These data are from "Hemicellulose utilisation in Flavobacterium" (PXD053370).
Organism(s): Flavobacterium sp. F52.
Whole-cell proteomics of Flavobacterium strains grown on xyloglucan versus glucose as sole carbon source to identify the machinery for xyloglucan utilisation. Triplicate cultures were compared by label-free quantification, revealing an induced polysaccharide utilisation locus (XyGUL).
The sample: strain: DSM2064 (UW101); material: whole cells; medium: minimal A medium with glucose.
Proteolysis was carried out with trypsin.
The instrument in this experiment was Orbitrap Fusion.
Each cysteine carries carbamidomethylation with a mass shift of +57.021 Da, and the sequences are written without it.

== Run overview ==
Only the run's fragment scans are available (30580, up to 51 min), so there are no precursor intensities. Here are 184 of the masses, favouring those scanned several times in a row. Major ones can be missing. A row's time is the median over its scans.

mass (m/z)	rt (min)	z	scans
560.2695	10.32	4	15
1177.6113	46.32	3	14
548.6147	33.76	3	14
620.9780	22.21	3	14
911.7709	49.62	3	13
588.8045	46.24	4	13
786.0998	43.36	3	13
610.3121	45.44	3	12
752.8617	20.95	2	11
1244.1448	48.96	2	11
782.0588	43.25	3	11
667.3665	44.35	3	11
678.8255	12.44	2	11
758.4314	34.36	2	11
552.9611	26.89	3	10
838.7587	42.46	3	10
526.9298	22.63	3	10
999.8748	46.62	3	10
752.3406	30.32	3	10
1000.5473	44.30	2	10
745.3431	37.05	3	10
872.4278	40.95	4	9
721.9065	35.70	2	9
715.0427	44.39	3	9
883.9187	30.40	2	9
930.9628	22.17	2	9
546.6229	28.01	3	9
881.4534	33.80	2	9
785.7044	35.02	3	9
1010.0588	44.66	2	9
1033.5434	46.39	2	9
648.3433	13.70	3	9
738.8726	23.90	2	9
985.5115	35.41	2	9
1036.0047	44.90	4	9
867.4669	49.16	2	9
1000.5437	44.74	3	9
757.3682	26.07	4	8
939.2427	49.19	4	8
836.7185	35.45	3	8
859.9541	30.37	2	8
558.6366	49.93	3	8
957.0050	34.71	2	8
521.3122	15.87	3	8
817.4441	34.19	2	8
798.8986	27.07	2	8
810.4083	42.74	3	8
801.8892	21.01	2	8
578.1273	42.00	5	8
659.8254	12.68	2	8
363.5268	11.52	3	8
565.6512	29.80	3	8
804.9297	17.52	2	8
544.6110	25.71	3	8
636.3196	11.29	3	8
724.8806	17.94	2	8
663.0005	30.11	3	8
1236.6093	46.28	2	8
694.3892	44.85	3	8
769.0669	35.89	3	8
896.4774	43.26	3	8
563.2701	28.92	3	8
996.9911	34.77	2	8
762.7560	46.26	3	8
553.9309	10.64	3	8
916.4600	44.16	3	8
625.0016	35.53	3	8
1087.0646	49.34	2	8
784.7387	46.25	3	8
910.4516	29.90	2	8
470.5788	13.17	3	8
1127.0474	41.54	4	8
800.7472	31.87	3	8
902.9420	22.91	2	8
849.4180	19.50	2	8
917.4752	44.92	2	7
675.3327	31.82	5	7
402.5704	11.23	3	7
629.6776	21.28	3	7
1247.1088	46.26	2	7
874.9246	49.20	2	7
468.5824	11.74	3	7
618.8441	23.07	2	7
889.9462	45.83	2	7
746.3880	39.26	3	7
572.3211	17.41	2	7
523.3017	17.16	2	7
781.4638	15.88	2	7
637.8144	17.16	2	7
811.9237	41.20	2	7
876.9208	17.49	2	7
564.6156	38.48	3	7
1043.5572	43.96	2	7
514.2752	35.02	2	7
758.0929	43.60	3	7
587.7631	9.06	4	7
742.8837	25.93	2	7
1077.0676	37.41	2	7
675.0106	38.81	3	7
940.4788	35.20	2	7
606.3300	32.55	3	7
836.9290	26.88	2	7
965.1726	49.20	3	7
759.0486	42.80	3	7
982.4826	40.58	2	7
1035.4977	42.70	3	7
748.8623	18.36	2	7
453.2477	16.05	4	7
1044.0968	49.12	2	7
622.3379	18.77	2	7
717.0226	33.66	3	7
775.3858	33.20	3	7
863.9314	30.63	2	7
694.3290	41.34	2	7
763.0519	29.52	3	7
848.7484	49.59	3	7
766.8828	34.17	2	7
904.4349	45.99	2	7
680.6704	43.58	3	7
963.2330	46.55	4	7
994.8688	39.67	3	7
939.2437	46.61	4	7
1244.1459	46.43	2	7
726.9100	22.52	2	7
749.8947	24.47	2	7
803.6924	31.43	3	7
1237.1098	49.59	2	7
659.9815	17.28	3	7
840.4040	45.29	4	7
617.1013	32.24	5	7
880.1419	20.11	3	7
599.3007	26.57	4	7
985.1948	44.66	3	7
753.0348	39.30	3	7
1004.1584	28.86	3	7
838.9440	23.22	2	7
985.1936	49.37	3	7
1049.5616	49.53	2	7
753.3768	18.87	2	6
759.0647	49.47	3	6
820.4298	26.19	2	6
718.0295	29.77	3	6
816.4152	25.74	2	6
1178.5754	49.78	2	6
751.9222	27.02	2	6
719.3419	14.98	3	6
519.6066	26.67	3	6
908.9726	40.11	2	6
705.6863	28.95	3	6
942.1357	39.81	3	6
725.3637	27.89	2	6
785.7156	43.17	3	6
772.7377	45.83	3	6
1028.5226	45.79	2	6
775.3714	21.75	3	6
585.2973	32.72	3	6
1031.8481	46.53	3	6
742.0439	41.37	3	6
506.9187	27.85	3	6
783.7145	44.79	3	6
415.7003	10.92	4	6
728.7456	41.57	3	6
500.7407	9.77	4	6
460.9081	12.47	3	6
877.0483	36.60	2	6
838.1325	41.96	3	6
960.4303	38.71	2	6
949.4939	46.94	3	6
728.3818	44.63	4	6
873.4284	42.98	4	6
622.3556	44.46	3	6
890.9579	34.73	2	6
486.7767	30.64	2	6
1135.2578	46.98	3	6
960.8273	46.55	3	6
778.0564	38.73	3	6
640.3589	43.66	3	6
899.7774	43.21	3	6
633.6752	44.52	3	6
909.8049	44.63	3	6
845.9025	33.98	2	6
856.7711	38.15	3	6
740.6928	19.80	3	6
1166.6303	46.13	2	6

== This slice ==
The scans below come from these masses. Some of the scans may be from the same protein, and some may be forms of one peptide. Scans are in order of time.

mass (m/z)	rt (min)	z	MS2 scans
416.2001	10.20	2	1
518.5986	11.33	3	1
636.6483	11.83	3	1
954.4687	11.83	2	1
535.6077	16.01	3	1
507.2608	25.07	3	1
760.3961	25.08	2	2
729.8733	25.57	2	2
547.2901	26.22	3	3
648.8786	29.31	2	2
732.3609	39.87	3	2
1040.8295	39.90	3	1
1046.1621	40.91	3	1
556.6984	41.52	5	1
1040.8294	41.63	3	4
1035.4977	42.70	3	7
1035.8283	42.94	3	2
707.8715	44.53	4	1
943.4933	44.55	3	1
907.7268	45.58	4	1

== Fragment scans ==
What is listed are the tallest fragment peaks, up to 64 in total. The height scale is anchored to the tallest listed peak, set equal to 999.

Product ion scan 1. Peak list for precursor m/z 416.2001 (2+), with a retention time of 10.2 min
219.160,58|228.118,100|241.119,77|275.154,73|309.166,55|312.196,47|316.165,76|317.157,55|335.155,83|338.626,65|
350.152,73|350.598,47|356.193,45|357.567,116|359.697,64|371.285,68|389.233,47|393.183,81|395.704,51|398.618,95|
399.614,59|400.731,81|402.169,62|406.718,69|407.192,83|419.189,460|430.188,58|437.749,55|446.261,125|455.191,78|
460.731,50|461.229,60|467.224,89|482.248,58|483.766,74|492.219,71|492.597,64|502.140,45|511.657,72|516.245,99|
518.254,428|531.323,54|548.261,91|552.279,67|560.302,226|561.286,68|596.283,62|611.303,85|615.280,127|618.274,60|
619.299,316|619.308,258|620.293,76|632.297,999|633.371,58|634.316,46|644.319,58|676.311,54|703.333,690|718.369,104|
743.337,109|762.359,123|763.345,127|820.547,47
Match: GAANVEDR
Certainty: 99%
What each peak is: y3 +EDR 419.189; y4 +V 518.254; y5 +N 632.297; y6 +A 703.333; y3-NH3 402.169; y5-NH3 615.280; precursor-H2O++ 407.192; internal-AANV 356.193

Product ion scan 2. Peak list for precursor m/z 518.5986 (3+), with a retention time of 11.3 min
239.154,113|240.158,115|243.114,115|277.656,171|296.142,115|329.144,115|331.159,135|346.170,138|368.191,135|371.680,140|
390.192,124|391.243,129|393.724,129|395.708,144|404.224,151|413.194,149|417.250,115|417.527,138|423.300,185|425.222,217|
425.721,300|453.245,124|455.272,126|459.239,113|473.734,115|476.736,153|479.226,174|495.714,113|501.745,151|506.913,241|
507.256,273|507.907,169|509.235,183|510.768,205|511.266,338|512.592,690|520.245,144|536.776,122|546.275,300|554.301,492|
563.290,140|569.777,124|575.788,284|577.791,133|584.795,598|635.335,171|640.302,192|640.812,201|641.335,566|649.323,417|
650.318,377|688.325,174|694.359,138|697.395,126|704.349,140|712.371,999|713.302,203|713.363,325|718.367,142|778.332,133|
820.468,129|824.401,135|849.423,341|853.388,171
Match: QKEFTAHASHELR
Certainty: 99%
What each peak is: y3 +ELR 417.250; y4 +H 554.301; y4++ 277.656; y5 +S 641.335; y6 +A 712.371; y7 +H 849.423; y7++ 425.222; y9++ +TA 511.266; y10++ +F 584.795; y11++ +E 649.323; y12++ +K 713.363; y6-H2O 694.359; y10-H2O++ 575.788; y11-H2O++ 640.302; y11-NH3++ 640.812; y12-H2O++ 704.349; b2-H2O 239.154; b3-H2O 368.191; b6-NH3 688.325; b7-H2O 824.401; b7-NH3++ 413.194; precursor-H2O+++ 512.592

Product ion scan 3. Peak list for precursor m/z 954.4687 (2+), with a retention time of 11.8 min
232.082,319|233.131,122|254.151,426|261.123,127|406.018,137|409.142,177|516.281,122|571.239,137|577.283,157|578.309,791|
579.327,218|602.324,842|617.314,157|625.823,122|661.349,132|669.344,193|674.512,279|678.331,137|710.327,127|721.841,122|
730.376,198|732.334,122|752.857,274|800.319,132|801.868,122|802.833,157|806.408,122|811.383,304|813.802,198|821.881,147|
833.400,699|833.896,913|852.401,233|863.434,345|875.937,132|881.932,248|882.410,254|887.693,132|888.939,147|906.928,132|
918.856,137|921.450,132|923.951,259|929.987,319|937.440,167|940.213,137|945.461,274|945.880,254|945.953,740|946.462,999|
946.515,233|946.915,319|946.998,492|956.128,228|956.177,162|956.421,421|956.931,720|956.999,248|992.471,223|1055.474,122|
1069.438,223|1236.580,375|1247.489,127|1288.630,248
Match: no peptide assigned

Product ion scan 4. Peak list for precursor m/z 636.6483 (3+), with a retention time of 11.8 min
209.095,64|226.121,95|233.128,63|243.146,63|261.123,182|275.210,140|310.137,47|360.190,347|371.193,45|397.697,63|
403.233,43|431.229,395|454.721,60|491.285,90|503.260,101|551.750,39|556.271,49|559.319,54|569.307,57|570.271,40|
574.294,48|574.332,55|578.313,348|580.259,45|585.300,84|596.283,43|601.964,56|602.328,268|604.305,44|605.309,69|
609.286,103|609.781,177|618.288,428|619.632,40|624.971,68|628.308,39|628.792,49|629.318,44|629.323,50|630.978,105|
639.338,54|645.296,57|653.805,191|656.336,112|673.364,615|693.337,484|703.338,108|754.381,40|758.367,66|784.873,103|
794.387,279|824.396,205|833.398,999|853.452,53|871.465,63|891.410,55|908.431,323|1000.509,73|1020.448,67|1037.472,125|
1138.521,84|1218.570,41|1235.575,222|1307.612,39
Match: NKPYVAPTENTN[+0.9840]STDKK
Certainty: 99%
What each peak is: y2 +KK 275.210; y4 +TD 491.285; y5 +S 578.313; y6 +N[+0.9840] 693.337; y7 +T 794.387; y7++ 397.697; y8 +N 908.431; y8++ 454.721; y9 +E 1037.472; y10 +T 1138.521; y11 +P 1235.575; y11++ 618.288; y12++ +A 653.805; y13++ +V 703.338; y14++ +Y 784.873; y15++ +P 833.398; b2 +NK 243.146; b4 +PY 503.260; b5 +V 602.328; b6 +A 673.364; b8 +PT 871.465; b9 +E 1000.509; y8-NH3 891.410; y9-NH3 1020.448; y11-H2O++ 609.286; y11-NH3++ 609.781; y12-NH3++ 645.296; y15-H2O++ 824.396; b2-NH3 226.121; b5-NH3 585.300; b6-NH3 656.336; b8-H2O 853.452; a5 574.332; precursor-NH3+++ 630.978; internal-PY-CO 233.128; internal-PY 261.123; internal-PYV 360.190; internal-PYVA 431.229

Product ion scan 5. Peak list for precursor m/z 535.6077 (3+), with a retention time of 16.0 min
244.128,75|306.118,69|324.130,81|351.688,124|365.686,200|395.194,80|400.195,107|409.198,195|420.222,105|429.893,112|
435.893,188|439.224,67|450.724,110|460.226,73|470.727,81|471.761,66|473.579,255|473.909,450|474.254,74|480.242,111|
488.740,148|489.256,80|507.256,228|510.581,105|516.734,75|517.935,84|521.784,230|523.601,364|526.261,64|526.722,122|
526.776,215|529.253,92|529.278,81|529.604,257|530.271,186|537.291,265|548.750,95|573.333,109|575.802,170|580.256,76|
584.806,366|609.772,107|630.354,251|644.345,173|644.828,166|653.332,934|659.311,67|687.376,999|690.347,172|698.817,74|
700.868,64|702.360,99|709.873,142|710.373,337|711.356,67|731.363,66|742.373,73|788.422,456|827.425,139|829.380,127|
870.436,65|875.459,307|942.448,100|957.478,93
Match: DAIHVGHSTGGGEVIR
Certainty: 99%
What each peak is: y5 573.333; y6 +G 630.354; y7 +G 687.376; y8 +T 788.422; y9 +S 875.459; y12++ +VGH 584.806; y13++ +H 653.332; y13+++ 435.893; y14++ +I 709.873; b7++ 365.686; b8++ +S 409.198; b13++ 609.772; b14++ +V 659.311; y11-H2O++ 526.261; y12-H2O++ 575.802; y13-NH3++ 644.828; y14-H2O++ 700.868; b8-H2O++ 400.195; b9-H2O++ 450.724; precursor-H2O+++ 529.604

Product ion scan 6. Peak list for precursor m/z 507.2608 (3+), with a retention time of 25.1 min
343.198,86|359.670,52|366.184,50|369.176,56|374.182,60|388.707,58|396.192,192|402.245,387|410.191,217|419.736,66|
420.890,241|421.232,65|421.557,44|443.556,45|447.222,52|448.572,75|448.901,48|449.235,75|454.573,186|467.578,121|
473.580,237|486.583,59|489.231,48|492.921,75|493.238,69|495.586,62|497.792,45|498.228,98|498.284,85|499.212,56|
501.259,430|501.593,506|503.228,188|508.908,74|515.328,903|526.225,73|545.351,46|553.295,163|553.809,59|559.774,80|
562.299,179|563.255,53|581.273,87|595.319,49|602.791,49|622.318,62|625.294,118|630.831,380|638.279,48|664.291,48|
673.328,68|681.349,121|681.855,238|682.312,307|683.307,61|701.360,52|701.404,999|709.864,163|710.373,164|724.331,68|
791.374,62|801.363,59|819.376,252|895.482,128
Match: TGTHEVGHWLNLR
Certainty: 99%
What each peak is: y3 +NLR 402.245; y4 +L 515.328; y5 +W 701.404; y6++ +H 419.736; y7 +G 895.482; y9++ +EV 562.299; y10++ +H 630.831; y10+++ 420.890; y11++ +T 681.349; y11+++ 454.573; y12++ +G 709.864; y12+++ 473.580; b5 526.225; b6 +V 625.294; b7 +G 682.312; b8 +H 819.376; b8++ 410.191; b9++ +W 503.228; b10++ +L 559.774; b12++ +NL 673.328; y9-H2O++ 553.295; y10-NH3++ 622.318; y12-NH3++ 701.360; b8-H2O 801.363; a5 498.228; a8 791.374; precursor-H2O+++ 501.259; precursor-NH3+++ 501.593

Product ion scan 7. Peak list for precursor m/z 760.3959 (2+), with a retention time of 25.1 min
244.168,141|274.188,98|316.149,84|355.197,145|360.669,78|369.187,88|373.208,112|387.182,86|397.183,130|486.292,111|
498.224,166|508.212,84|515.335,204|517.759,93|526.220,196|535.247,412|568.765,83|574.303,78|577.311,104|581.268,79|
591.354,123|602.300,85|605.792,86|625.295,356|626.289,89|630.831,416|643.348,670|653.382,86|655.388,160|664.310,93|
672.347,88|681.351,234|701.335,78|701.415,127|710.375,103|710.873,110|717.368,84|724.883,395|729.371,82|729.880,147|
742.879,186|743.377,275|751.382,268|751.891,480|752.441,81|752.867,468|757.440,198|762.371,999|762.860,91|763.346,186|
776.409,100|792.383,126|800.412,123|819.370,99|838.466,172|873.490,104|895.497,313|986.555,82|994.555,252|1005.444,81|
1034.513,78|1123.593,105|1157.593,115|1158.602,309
Same neutral mass as scan 6, in a different charge state and at about the same time. Shared peaks include that scan's b5, b6, b8, y4, y5, y7, y10++ and y11++.
Match: TGTHEVGHWLNLR
Certainty: 90%
What each peak is: y4 515.335; y5 +W 701.415; y6 +H 838.466; y7 +G 895.497; y8 +V 994.555; y9 +E 1123.593; y10++ +H 630.831; y11++ +T 681.351; b4 397.183; b5 +E 526.220; b6 +V 625.295; b8 +GH 819.370; b9 +W 1005.444; y11-H2O++ 672.347; b5-H2O 508.212; b7-H2O 664.310; a4 369.187; precursor-H2O++ 751.382; precursor-NH3++ 751.891

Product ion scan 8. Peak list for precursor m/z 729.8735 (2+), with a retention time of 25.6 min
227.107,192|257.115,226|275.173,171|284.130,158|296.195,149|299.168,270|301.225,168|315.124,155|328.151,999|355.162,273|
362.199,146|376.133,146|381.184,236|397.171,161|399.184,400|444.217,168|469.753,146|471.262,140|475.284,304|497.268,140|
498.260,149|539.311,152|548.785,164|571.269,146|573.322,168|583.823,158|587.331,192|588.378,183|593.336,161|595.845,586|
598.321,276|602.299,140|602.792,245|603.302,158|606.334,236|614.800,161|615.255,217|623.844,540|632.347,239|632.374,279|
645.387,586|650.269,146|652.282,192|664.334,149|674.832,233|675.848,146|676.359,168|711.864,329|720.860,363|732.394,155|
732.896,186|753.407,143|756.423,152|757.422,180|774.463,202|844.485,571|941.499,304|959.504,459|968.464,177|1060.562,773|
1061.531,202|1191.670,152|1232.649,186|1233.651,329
Match: AETPTDAQGLLSQK
Certainty: 98%
What each peak is: y2 +QK 275.173; y3 +S 362.199; y4 +L 475.284; y5 +L 588.378; y6 +G 645.387; y8 +AQ 844.485; y9 +D 959.504; y10 +T 1060.562; b4 399.184; b6 +TD 615.255; y7-NH3 756.423; y9-H2O 941.499; y9-H2O++ 471.262; b3-H2O 284.130; b4-H2O 381.184; precursor-H2O++ 720.860; internal-QGL 299.168; internal-ETP 328.151

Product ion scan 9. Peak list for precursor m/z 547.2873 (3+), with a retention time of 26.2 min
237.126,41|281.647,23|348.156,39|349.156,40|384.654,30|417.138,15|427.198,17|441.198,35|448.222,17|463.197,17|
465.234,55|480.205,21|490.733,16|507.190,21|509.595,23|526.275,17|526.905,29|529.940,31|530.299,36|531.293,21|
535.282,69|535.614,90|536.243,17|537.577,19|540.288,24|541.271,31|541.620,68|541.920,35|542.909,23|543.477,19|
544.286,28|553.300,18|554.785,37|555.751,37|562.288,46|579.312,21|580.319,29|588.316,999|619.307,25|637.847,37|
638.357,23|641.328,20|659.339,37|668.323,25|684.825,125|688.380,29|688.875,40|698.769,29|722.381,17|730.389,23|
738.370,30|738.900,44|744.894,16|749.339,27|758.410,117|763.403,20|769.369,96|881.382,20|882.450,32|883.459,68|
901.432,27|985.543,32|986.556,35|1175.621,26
Match: YTTVPPVITDDYKK
Certainty: 99%
What each peak is: y4 553.300; y5 +D 668.323; y6 +T 769.369; y7 +I 882.450; y10 +PPV 1175.621; y10++ 588.316; y11++ +V 637.847; y12++ +T 688.380; y13++ +T 738.900; b4 465.234; b5 +P 562.288; b6 +P 659.339; b7 +V 758.410; y4-H2O 535.282; y10-H2O++ 579.312; y13-NH3++ 730.389; b3-H2O 348.156; b5-H2O 544.286; b6-H2O 641.328; b13-H2O++ 738.370; a2 237.126; precursor-NH3+++ 541.620

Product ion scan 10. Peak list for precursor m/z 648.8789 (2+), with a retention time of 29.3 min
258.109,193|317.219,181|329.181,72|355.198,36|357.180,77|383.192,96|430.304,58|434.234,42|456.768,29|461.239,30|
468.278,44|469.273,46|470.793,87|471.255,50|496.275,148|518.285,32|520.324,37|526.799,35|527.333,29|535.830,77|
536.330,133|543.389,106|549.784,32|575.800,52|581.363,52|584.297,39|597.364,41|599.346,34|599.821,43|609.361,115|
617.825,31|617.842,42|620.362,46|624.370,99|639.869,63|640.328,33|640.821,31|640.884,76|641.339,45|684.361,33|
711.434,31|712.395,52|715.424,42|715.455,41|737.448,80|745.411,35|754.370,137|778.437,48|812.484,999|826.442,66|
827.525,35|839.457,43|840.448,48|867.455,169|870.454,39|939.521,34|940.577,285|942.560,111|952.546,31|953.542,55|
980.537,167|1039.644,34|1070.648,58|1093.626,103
Match: DFYKISLIIGK
Certainty: 90%
What each peak is: y3 +IGK 317.219; y4 +I 430.304; y5 +L 543.389; b6 754.370; b7 +L 867.455; b7++ 434.234; b8 +I 980.537; b9 +I 1093.626; a8 952.546; precursor-H2O++ 639.869

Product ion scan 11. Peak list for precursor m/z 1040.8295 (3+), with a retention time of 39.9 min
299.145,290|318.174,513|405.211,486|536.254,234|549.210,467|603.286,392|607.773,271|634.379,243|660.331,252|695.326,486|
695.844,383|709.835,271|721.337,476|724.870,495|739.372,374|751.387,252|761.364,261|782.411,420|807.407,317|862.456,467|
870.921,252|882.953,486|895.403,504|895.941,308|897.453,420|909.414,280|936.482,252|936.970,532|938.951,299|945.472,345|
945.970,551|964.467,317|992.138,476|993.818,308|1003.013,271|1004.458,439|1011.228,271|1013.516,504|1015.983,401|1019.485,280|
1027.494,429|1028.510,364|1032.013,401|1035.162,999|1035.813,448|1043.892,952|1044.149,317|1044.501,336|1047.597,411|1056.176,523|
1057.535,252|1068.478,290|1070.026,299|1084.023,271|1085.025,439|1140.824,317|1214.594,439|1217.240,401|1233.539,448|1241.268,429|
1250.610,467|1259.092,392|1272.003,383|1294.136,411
Match: LKEQMASMTANIASLNSVYGGM[+15.9949]LSAMSNKG
Certainty: 85%
What each peak is: y3 +NKG 318.174; y4 +S 405.211; y5 +M 536.254; y8 +LSA 807.407; y11 +GGM[+15.9949] 1068.478; b11++ 603.286; b17++ 895.941; b18++ +V 945.472; b21++ +YGG 1084.023; y12-NH3++ 607.773; b18-H2O++ 936.482; b18-NH3++ 936.970; precursor-NH3+++ 1035.162; b18++ isotope 945.970

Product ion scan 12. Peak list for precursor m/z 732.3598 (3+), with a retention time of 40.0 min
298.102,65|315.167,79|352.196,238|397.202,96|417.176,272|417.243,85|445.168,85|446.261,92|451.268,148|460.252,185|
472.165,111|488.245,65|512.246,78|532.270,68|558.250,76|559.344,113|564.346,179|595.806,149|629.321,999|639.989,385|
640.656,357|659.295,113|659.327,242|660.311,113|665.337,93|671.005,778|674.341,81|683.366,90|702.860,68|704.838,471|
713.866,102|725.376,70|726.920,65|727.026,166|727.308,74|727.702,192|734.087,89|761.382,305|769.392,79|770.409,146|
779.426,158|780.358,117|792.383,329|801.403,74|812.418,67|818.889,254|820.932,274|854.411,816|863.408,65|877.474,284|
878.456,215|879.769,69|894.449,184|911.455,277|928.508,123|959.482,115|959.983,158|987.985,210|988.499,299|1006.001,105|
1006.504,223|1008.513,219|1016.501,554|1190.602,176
Match: YGGPIADLPKDFEYPDELR
Certainty: 99%
What each peak is: y3 +ELR 417.243; y4 +D 532.270; y5 +P 629.321; y5++ 315.167; y6 +Y 792.383; y11++ 704.838; y12++ +L 761.382; y13++ +D 818.889; y14++ +A 854.411; y16++ +PI 959.482; y16+++ 639.989; y17++ +G 987.985; y18++ +G 1016.501; b5 488.245; b8-H2O 769.392; a5 460.252; internal-PKDFEY 780.358; y16++ isotope 959.983

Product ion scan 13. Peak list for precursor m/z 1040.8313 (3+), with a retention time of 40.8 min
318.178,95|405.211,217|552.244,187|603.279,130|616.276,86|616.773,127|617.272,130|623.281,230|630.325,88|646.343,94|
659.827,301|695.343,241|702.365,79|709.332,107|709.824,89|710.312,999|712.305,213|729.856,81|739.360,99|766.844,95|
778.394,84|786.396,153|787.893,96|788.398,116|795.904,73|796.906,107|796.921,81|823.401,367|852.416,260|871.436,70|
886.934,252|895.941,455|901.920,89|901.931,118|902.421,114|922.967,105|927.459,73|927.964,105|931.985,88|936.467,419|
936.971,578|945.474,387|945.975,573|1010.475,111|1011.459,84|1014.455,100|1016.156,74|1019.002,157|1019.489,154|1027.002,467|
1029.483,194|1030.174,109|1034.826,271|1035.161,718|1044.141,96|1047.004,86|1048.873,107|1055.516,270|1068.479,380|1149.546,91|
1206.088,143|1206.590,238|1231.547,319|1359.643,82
Same precursor as scan 11. A modification may sit on another residue here, which would move the fragments between the two sites. Shared peaks include scan 11's b11++, b17++, b18++, y3, y4 and y11.
Match: LKEQMASMTANIASLNSVYGGMLSAM[+15.9949]SNKG
Certainty: 99%
What each peak is: y3 +NKG 318.178; y4 +S 405.211; y5 +M[+15.9949] 552.244; y6 +A 623.281; y7 +S 710.312; y8 +L 823.401; y10 +GM 1011.459; y11 +G 1068.479; y12 +Y 1231.547; y12++ 616.276; y14++ +SV 709.332; y18++ 901.920; b5 630.325; b7 +AS 788.398; b11++ 603.279; b12++ +I 659.827; b13++ +A 695.343; b16++ +SLN 852.416; b17++ +S 895.941; b18++ +V 945.474; b19++ +Y 1027.002; b20++ +G 1055.516; b22++ +GM 1149.546; b23++ +L 1206.088; b14-H2O++ 729.856; b15-H2O++ 786.396; b17-H2O++ 886.934; b18-H2O++ 936.467; b18-NH3++ 936.971; b20-NH3++ 1047.004; precursor-H2O+++ 1034.826; precursor-NH3+++ 1035.161; y12++ isotope 616.773; y12++ 2nd isotope 617.272; y18++ isotope 902.421; b18++ isotope 945.975; b23++ isotope 1206.590

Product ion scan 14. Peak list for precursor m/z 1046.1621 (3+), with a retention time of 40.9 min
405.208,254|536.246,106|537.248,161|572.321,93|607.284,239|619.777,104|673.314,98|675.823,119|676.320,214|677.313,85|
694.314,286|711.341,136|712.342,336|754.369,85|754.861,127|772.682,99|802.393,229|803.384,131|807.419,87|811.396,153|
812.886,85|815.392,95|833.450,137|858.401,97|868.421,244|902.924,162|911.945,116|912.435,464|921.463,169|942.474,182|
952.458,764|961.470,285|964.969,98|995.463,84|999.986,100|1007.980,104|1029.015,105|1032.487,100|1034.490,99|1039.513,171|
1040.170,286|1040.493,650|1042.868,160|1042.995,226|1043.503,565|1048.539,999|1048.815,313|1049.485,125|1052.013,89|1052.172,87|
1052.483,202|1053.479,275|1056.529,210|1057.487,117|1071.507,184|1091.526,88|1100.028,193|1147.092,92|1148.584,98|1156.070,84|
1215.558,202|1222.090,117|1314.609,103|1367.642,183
Against scan 11, this peptide measures about 16.00 Da heavier. Shared peaks include scan 11's y4, y5 and y8.
Match: LKEQM[+15.9949]ASM[+15.9949]TANIASLNSVYGGMLSAMSNKG
Certainty: 99%
What each peak is: y4 405.208; y5 +M 536.246; y6 +A 607.284; y7 +S 694.314; y8 +L 807.419; y10 +GM 995.463; y12 +YG 1215.558; y13 +V 1314.609; y17++ 858.401; b9 1052.483; b12++ +ANI 675.823; b13++ +A 711.341; b14++ +S 754.861; b15++ +L 811.396; b16++ +N 868.421; b17++ +S 911.945; b18++ +V 961.470; b19++ +Y 1042.995; b20++ +G 1071.507; b21++ +G 1100.028; b23++ +ML 1222.090; y7-H2O 676.320; y11-H2O 1034.490; b15-H2O++ 802.393; b17-H2O++ 902.924; b18-H2O++ 952.458; b21-NH3++ 1091.526; precursor-H2O+++ 1040.170; precursor-NH3+++ 1040.493

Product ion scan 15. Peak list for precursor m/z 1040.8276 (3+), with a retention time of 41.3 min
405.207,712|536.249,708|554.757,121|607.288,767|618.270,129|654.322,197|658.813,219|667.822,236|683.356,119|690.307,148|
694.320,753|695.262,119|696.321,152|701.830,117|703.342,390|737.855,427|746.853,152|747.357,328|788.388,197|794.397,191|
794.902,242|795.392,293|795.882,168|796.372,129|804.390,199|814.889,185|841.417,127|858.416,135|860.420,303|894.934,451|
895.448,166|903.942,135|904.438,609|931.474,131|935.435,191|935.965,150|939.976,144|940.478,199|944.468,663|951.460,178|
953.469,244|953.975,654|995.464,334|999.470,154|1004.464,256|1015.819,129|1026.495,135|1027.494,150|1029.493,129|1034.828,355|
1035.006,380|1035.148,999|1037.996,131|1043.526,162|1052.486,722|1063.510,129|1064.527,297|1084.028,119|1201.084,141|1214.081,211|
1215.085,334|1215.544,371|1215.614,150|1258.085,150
Against scan 14, this peptide measures about 16.00 Da lighter. Recurring here: that scan's y4, y5, y6, y7, y10, y12 and y17++. Shifted by that mass, divided by the ion's charge: scan 14's b12++ to 667.822, b13++ to 703.342, b14++ to 746.853, b16++ to 860.420, b17++ to 903.942.
Match: LKEQM[+15.9949]ASMTANIASLNSVYGGMLSAMSNKG
Certainty: 60%
Lower-ranked matches: LKEQMASM[+15.9949]TANIASLNSVYGGMLSAMSNKG (25%)
What each peak is (first sequence): y4 405.207; y5 +M 536.249; y6 +A 607.288; y7 +S 694.320; y10 +GML 995.464; y11 +G 1052.486; y12 +Y 1215.544; y16++ 814.889; y17++ +S 858.416; b7 804.390; b8 +M 935.435; b12++ 667.822; b13++ +A 703.342; b14++ +S 746.853; b16++ +LN 860.420; b17++ +S 903.942; b18++ +V 953.469; b19++ +Y 1035.006; b20++ +G 1063.510; b23++ +GML 1214.081; b12-H2O++ 658.813; b14-H2O++ 737.855; b15-H2O++ 794.397; b17-H2O++ 894.934; b18-H2O++ 944.468; b19-NH3++ 1026.495; precursor-H2O+++ 1034.828; precursor-NH3+++ 1035.148; b15-H2O++ isotope 794.902

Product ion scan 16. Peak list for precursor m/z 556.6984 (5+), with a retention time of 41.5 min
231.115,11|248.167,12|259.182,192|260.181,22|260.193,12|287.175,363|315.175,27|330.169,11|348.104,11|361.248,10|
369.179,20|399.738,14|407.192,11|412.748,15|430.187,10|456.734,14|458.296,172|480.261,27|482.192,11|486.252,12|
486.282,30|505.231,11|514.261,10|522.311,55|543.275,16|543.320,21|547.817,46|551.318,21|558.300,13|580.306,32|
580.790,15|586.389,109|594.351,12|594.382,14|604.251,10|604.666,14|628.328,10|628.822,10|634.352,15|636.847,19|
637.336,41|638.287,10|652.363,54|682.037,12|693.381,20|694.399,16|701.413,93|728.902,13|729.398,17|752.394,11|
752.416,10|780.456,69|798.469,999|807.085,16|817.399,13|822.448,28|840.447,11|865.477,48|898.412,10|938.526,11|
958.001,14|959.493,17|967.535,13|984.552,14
Match: IFTFLDKETIDALIAEHQTAPHLR
Certainty: 90%
What each peak is: y4 522.311; y6 +TA 694.399; y7 +Q 822.448; y8++ +H 480.261; y10++ +AE 580.306; y11++ +I 636.847; y12++ +L 693.381; y13++ +A 728.902; y17++ 958.001; y22+++ 840.447; b7 865.477; y11-NH3++ 628.328; y13++ isotope 729.398

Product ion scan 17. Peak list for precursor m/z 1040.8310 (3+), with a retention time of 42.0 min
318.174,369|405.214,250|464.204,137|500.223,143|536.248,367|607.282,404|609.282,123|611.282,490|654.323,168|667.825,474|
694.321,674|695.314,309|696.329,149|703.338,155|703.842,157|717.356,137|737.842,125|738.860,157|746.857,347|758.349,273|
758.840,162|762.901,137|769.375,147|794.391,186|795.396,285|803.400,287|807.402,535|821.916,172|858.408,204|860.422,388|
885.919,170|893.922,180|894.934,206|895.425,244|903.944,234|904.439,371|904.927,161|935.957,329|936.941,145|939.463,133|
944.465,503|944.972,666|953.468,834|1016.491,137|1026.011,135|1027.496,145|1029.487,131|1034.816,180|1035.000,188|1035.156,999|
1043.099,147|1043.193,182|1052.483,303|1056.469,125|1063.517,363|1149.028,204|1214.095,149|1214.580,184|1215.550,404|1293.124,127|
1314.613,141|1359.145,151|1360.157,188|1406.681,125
Same precursor as scan 11, but 2 min later. A modification may sit on another residue here, which would move the fragments between the two sites. Recurring here: that scan's y3, y4, y5 and y8.
Match: LKEQM[+15.9949]ASMTANIASLNSVYGGMLSAMSNKG
Certainty: 80%
Lower-ranked matches: LKEQMASM[+15.9949]TANIASLNSVYGGMLSAMSNKG (20%)
What each peak is (first sequence): y3 +NKG 318.174; y4 +S 405.214; y5 +M 536.248; y6 +A 607.282; y7 +S 694.321; y8 +L 807.402; y11 +GGM 1052.483; y12 +Y 1215.550; y13 +V 1314.613; y15++ +NS 758.349; y17++ +SL 858.408; y18++ +A 893.922; b6 717.356; b11++ 611.282; b12++ +I 667.825; b13++ +A 703.338; b14++ +S 746.857; b15++ +L 803.400; b16++ +N 860.422; b17++ +S 903.944; b18++ +V 953.468; b19++ +Y 1035.000; b20++ +G 1063.517; b23++ +GML 1214.095; b25++ +SA 1293.124; b14-H2O++ 737.842; b15-H2O++ 794.391; b17-H2O++ 894.934; b17-NH3++ 895.425; b18-H2O++ 944.465; b18-NH3++ 944.972; b19-H2O++ 1026.011; b22-NH3++ 1149.028; precursor-H2O+++ 1034.816; precursor-NH3+++ 1035.156; b13++ isotope 703.842; b17++ isotope 904.439

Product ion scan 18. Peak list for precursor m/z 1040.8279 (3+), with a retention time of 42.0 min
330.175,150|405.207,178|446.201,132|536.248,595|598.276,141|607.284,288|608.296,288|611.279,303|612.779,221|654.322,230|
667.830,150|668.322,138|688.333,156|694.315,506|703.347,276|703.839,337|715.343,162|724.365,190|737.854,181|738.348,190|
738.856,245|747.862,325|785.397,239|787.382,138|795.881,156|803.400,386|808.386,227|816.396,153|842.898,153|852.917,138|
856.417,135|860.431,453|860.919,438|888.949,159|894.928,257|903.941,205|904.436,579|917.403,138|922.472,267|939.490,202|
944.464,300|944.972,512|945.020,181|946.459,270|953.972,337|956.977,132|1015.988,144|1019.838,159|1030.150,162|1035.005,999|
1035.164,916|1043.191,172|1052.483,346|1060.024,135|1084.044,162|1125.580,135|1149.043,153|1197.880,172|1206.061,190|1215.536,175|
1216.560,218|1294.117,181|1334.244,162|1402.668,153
Match: LKEQMASM[+15.9949]TANIASLNSVYGGMLSAMSNKG
Certainty: 45%
Lower-ranked matches: LKEQM[+15.9949]ASMTANIASLNSVYGGMLSAMSNKG (40%)
What each peak is (first sequence): y4 405.207; y5 +M 536.248; y6 +A 607.284; y7 +S 694.315; y11 1052.483; y12 +Y 1215.536; b11++ 611.279; b12++ +I 667.830; b13++ +A 703.347; b15++ +SL 803.400; b16++ +N 860.431; b17++ +S 903.941; b19++ +VY 1035.005; b14-H2O++ 737.854; b14-NH3++ 738.348; b17-H2O++ 894.928; b18-H2O++ 944.464; b18-NH3++ 944.972; b22-NH3++ 1149.043; precursor-NH3+++ 1035.164; internal-SNK 330.175

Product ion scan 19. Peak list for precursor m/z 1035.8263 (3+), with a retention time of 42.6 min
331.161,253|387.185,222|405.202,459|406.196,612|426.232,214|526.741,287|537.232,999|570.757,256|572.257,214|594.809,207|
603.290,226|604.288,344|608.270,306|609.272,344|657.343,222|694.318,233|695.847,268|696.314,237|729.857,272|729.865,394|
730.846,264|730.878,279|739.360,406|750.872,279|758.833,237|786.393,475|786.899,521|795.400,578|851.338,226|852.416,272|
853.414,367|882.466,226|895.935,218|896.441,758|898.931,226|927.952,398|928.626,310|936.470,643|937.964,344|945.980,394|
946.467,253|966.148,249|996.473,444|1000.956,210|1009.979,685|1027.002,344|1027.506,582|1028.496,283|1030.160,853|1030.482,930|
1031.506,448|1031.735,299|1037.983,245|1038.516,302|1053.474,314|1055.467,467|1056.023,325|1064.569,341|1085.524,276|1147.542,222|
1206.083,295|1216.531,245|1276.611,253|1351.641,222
Relative to scan 11, this peptide measures about 15.01 Da lighter. Shared peaks include that scan's b11++ and b17++. Shifted by that mass: scan 11's y11 to 1053.474.
Match: LKEQMASMTANIASLNSVYGGMLSAMSN[+0.9840]KG
Certainty: 80%
What each peak is: y4 406.196; y5 +M 537.232; y6 +A 608.270; y11 1053.474; y12 +Y 1216.531; y15++ +NSV 758.833; b11++ 603.290; b15++ 795.400; b16++ +N 852.416; b17++ +S 895.935; b19++ +VY 1027.002; b23++ 1206.083; y22-NH3++ 1085.524; b14-H2O++ 729.857; b15-H2O++ 786.393; b15-NH3++ 786.899; b18-H2O++ 936.470; b25-NH3++ 1276.611; precursor-NH3+++ 1030.160; internal-SN[+0.9840]K 331.161; b19++ isotope 1027.506

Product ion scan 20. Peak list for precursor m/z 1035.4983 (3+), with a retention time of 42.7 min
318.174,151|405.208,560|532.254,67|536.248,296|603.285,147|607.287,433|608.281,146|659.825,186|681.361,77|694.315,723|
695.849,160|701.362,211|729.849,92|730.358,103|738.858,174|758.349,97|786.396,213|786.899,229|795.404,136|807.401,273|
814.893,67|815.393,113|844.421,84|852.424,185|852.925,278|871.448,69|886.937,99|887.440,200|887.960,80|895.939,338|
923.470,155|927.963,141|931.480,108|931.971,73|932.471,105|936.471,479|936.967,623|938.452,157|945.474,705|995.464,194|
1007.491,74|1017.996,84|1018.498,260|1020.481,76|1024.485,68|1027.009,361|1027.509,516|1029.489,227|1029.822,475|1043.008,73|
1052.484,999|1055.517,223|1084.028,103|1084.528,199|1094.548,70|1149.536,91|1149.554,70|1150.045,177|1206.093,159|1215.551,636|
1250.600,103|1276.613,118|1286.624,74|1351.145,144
Against scan 11, this peptide measures about 15.99 Da lighter. Recurring here: scan 11's b11++, b17++, b18++, b21++, y3, y4, y5 and y8. Shifted by that mass: that scan's y11 to 1052.484.
Match: LKEQMASMTANIASLNSVYGGMLSAMSNKG
Certainty: 99%
What each peak is: y3 +NKG 318.174; y4 +S 405.208; y5 +M 536.248; y6 +A 607.287; y7 +S 694.315; y8 +L 807.401; y9 +M 938.452; y10 +G 995.464; y11 +G 1052.484; y12 +Y 1215.551; y12++ 608.281; y15++ +NSV 758.349; y16++ +L 814.893; y20++ 1007.491; y21++ +A 1043.008; b6 701.362; b9 +SMT 1020.481; b11++ +AN 603.285; b12++ +I 659.825; b14++ +AS 738.858; b15++ +L 795.404; b16++ +N 852.424; b17++ +S 895.939; b18++ +V 945.474; b19++ +Y 1027.009; b20++ +G 1055.517; b21++ +G 1084.028; b22++ +M 1149.554; b23++ +L 1206.093; y22-H2O++ 1084.528; y23-H2O++ 1150.045; b14-H2O++ 729.849; b15-H2O++ 786.396; b15-NH3++ 786.899; b17-H2O++ 886.937; b18-H2O++ 936.471; b18-NH3++ 936.967; b19-H2O++ 1017.996; b19-NH3++ 1018.498; b25-NH3++ 1276.613; precursor-H2O+++ 1029.489; precursor-NH3+++ 1029.822; y16++ isotope 815.393; b16++ isotope 852.925; b17-H2O++ isotope 887.440; b19++ isotope 1027.509

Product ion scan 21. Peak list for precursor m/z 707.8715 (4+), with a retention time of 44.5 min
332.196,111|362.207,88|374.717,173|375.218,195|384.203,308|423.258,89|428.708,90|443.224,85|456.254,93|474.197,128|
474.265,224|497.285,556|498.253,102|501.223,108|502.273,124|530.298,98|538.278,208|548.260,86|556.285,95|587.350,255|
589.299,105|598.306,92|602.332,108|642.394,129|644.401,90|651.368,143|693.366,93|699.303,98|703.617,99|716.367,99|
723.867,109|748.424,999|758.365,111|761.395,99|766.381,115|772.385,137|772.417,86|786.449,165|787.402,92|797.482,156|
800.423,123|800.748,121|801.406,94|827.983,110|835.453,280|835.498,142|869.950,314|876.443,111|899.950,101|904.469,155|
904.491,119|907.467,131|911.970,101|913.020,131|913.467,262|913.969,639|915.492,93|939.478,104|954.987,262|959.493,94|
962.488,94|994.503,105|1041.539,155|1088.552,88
Match: FVHIPGDLDYILHFASPASPIDYLK
Certainty: 90%
What each peak is: y3 +YLK 423.258; y4 +D 538.278; y6 +PI 748.424; y6++ 374.717; y7 +S 835.453; y9++ +PA 502.273; b3 +FVH 384.203; b4 +I 497.285; b6 +PG 651.368; b7 +D 766.381; b9 +LD 994.503; b15++ 869.950; b16++ +S 913.467; b16-H2O++ 904.469; precursor-NH3++++ 703.617
Probable co-eluting peptide: AIFTPIAAEFEANEAKIDAELIAAQGK, charge 4, m/z 708.62; its peaks: b3 332.196; y5 474.265; b5 530.298; y6 587.350

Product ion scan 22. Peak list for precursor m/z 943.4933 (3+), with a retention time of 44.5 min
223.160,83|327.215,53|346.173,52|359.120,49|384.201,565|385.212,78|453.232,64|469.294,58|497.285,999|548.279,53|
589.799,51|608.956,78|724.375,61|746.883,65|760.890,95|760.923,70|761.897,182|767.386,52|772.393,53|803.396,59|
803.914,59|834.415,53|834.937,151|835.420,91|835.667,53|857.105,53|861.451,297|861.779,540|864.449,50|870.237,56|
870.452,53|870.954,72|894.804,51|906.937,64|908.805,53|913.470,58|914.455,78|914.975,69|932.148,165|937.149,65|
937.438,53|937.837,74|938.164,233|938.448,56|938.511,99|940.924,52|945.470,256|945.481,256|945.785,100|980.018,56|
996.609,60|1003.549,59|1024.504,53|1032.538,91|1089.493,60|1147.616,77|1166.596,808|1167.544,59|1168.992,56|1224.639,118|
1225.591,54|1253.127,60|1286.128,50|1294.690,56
The same neutral mass as scan 21, at another charge and at about the same time. The peaks in common include scan 21's b3, b4 and b16++.
Match: FVHIPGDLDYILHFASPASPIDYLK
Certainty: 60%
What each peak is: y9 1003.549; y21++ 1166.596; b3 +FVH 384.201; b4 +I 497.285; b13++ 760.890; b16++ +FAS 913.470; b8-H2O 861.451; a4 469.294

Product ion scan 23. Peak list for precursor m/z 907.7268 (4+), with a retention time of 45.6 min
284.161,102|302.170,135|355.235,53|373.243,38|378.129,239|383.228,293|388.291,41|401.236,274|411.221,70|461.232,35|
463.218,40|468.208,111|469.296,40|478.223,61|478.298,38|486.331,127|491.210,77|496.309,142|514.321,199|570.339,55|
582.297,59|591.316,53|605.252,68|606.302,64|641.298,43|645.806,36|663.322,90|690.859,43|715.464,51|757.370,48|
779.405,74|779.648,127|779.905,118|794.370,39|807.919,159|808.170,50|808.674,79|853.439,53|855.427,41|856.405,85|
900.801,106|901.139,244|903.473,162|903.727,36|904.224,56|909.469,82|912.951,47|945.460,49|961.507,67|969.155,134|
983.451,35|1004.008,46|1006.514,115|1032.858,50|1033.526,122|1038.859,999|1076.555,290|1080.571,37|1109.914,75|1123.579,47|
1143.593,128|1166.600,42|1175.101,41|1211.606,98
Match: SLTVLPLAEEGWSSVHSVIDKDTFWDVIDKLK
Certainty: 90%
What each peak is: y3 +KLK 388.291; y6 +VID 715.464; y16++ 961.507; y20++ 1166.600; y26+++ 1006.514; y27+++ +P 1038.859; y28+++ +L 1076.555; b3 +SLT 302.170; b4 +V 401.236; b5 +L 514.321; b30+++ 1123.579; b3-H2O 284.161; b4-H2O 383.228; b5-H2O 496.309; a4 373.243; precursor-NH3++++ 903.473; internal-PLAE 411.221; precursor-NH3++++ isotope 903.727

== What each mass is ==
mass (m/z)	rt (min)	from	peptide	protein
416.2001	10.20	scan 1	GAANVEDR	-
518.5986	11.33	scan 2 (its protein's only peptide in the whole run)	QKEFTAHASHELR	histidine kinase (A0ABY0LZ54) (rests on one peptide)
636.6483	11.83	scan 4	NKPYVAPTENTN[+0.9840]STDKK	-
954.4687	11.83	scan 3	unlabelled	-
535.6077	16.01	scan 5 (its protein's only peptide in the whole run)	DAIHVGHSTGGGEVIR	Alpha/beta hydrolase (A0A444VXF8) (rests on one peptide)
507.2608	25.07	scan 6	TGTHEVGHWLNLR	-
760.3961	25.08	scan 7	TGTHEVGHWLNLR	-
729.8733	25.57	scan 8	AETPTDAQGLLSQK	GldL (A0A1G5KD82)
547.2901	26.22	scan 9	YTTVPPVITDDYKK	-
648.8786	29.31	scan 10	DFYKISLIIGK	Transcriptional regulator, AraC family (A0ABY0M3W7)
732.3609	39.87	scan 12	YGGPIADLPKDFEYPDELR	-
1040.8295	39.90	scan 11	LKEQMASMTANIASLNSVYGGM[+15.9949]LSAMSNKG	GldL (A0A1G5KD82)
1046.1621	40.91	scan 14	LKEQM[+15.9949]ASM[+15.9949]TANIASLNSVYGGMLSAMSNKG	GldL (A0A1G5KD82)
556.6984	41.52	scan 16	IFTFLDKETIDALIAEHQTAPHLR	-
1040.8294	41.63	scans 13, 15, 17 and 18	LKEQMASMTANIASLNSVYGGMLSAM[+15.9949]SNKG	GldL (A0A1G5KD82)
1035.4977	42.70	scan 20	LKEQMASMTANIASLNSVYGGMLSAMSNKG	GldL (A0A1G5KD82)
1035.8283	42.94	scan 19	LKEQMASMTANIASLNSVYGGMLSAMSN[+0.9840]KG (uncertain)	GldL (A0A1G5KD82), if the peptide is right
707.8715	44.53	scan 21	FVHIPGDLDYILHFASPASPIDYLK	-
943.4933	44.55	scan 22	FVHIPGDLDYILHFASPASPIDYLK (uncertain)	-
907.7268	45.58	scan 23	SLTVLPLAEEGWSSVHSVIDKDTFWDVIDKLK	-

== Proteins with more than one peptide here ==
- Scans 8, 11, 13, 14, 15, 17, 18 and 20: 2 peptides of GldL (BB050_00768, A0A1G5KD82, Flavobacterium anhuiense). These scans cover residues 86-99 and 186-215 of its 215 residues. Scan 19 may belong here too.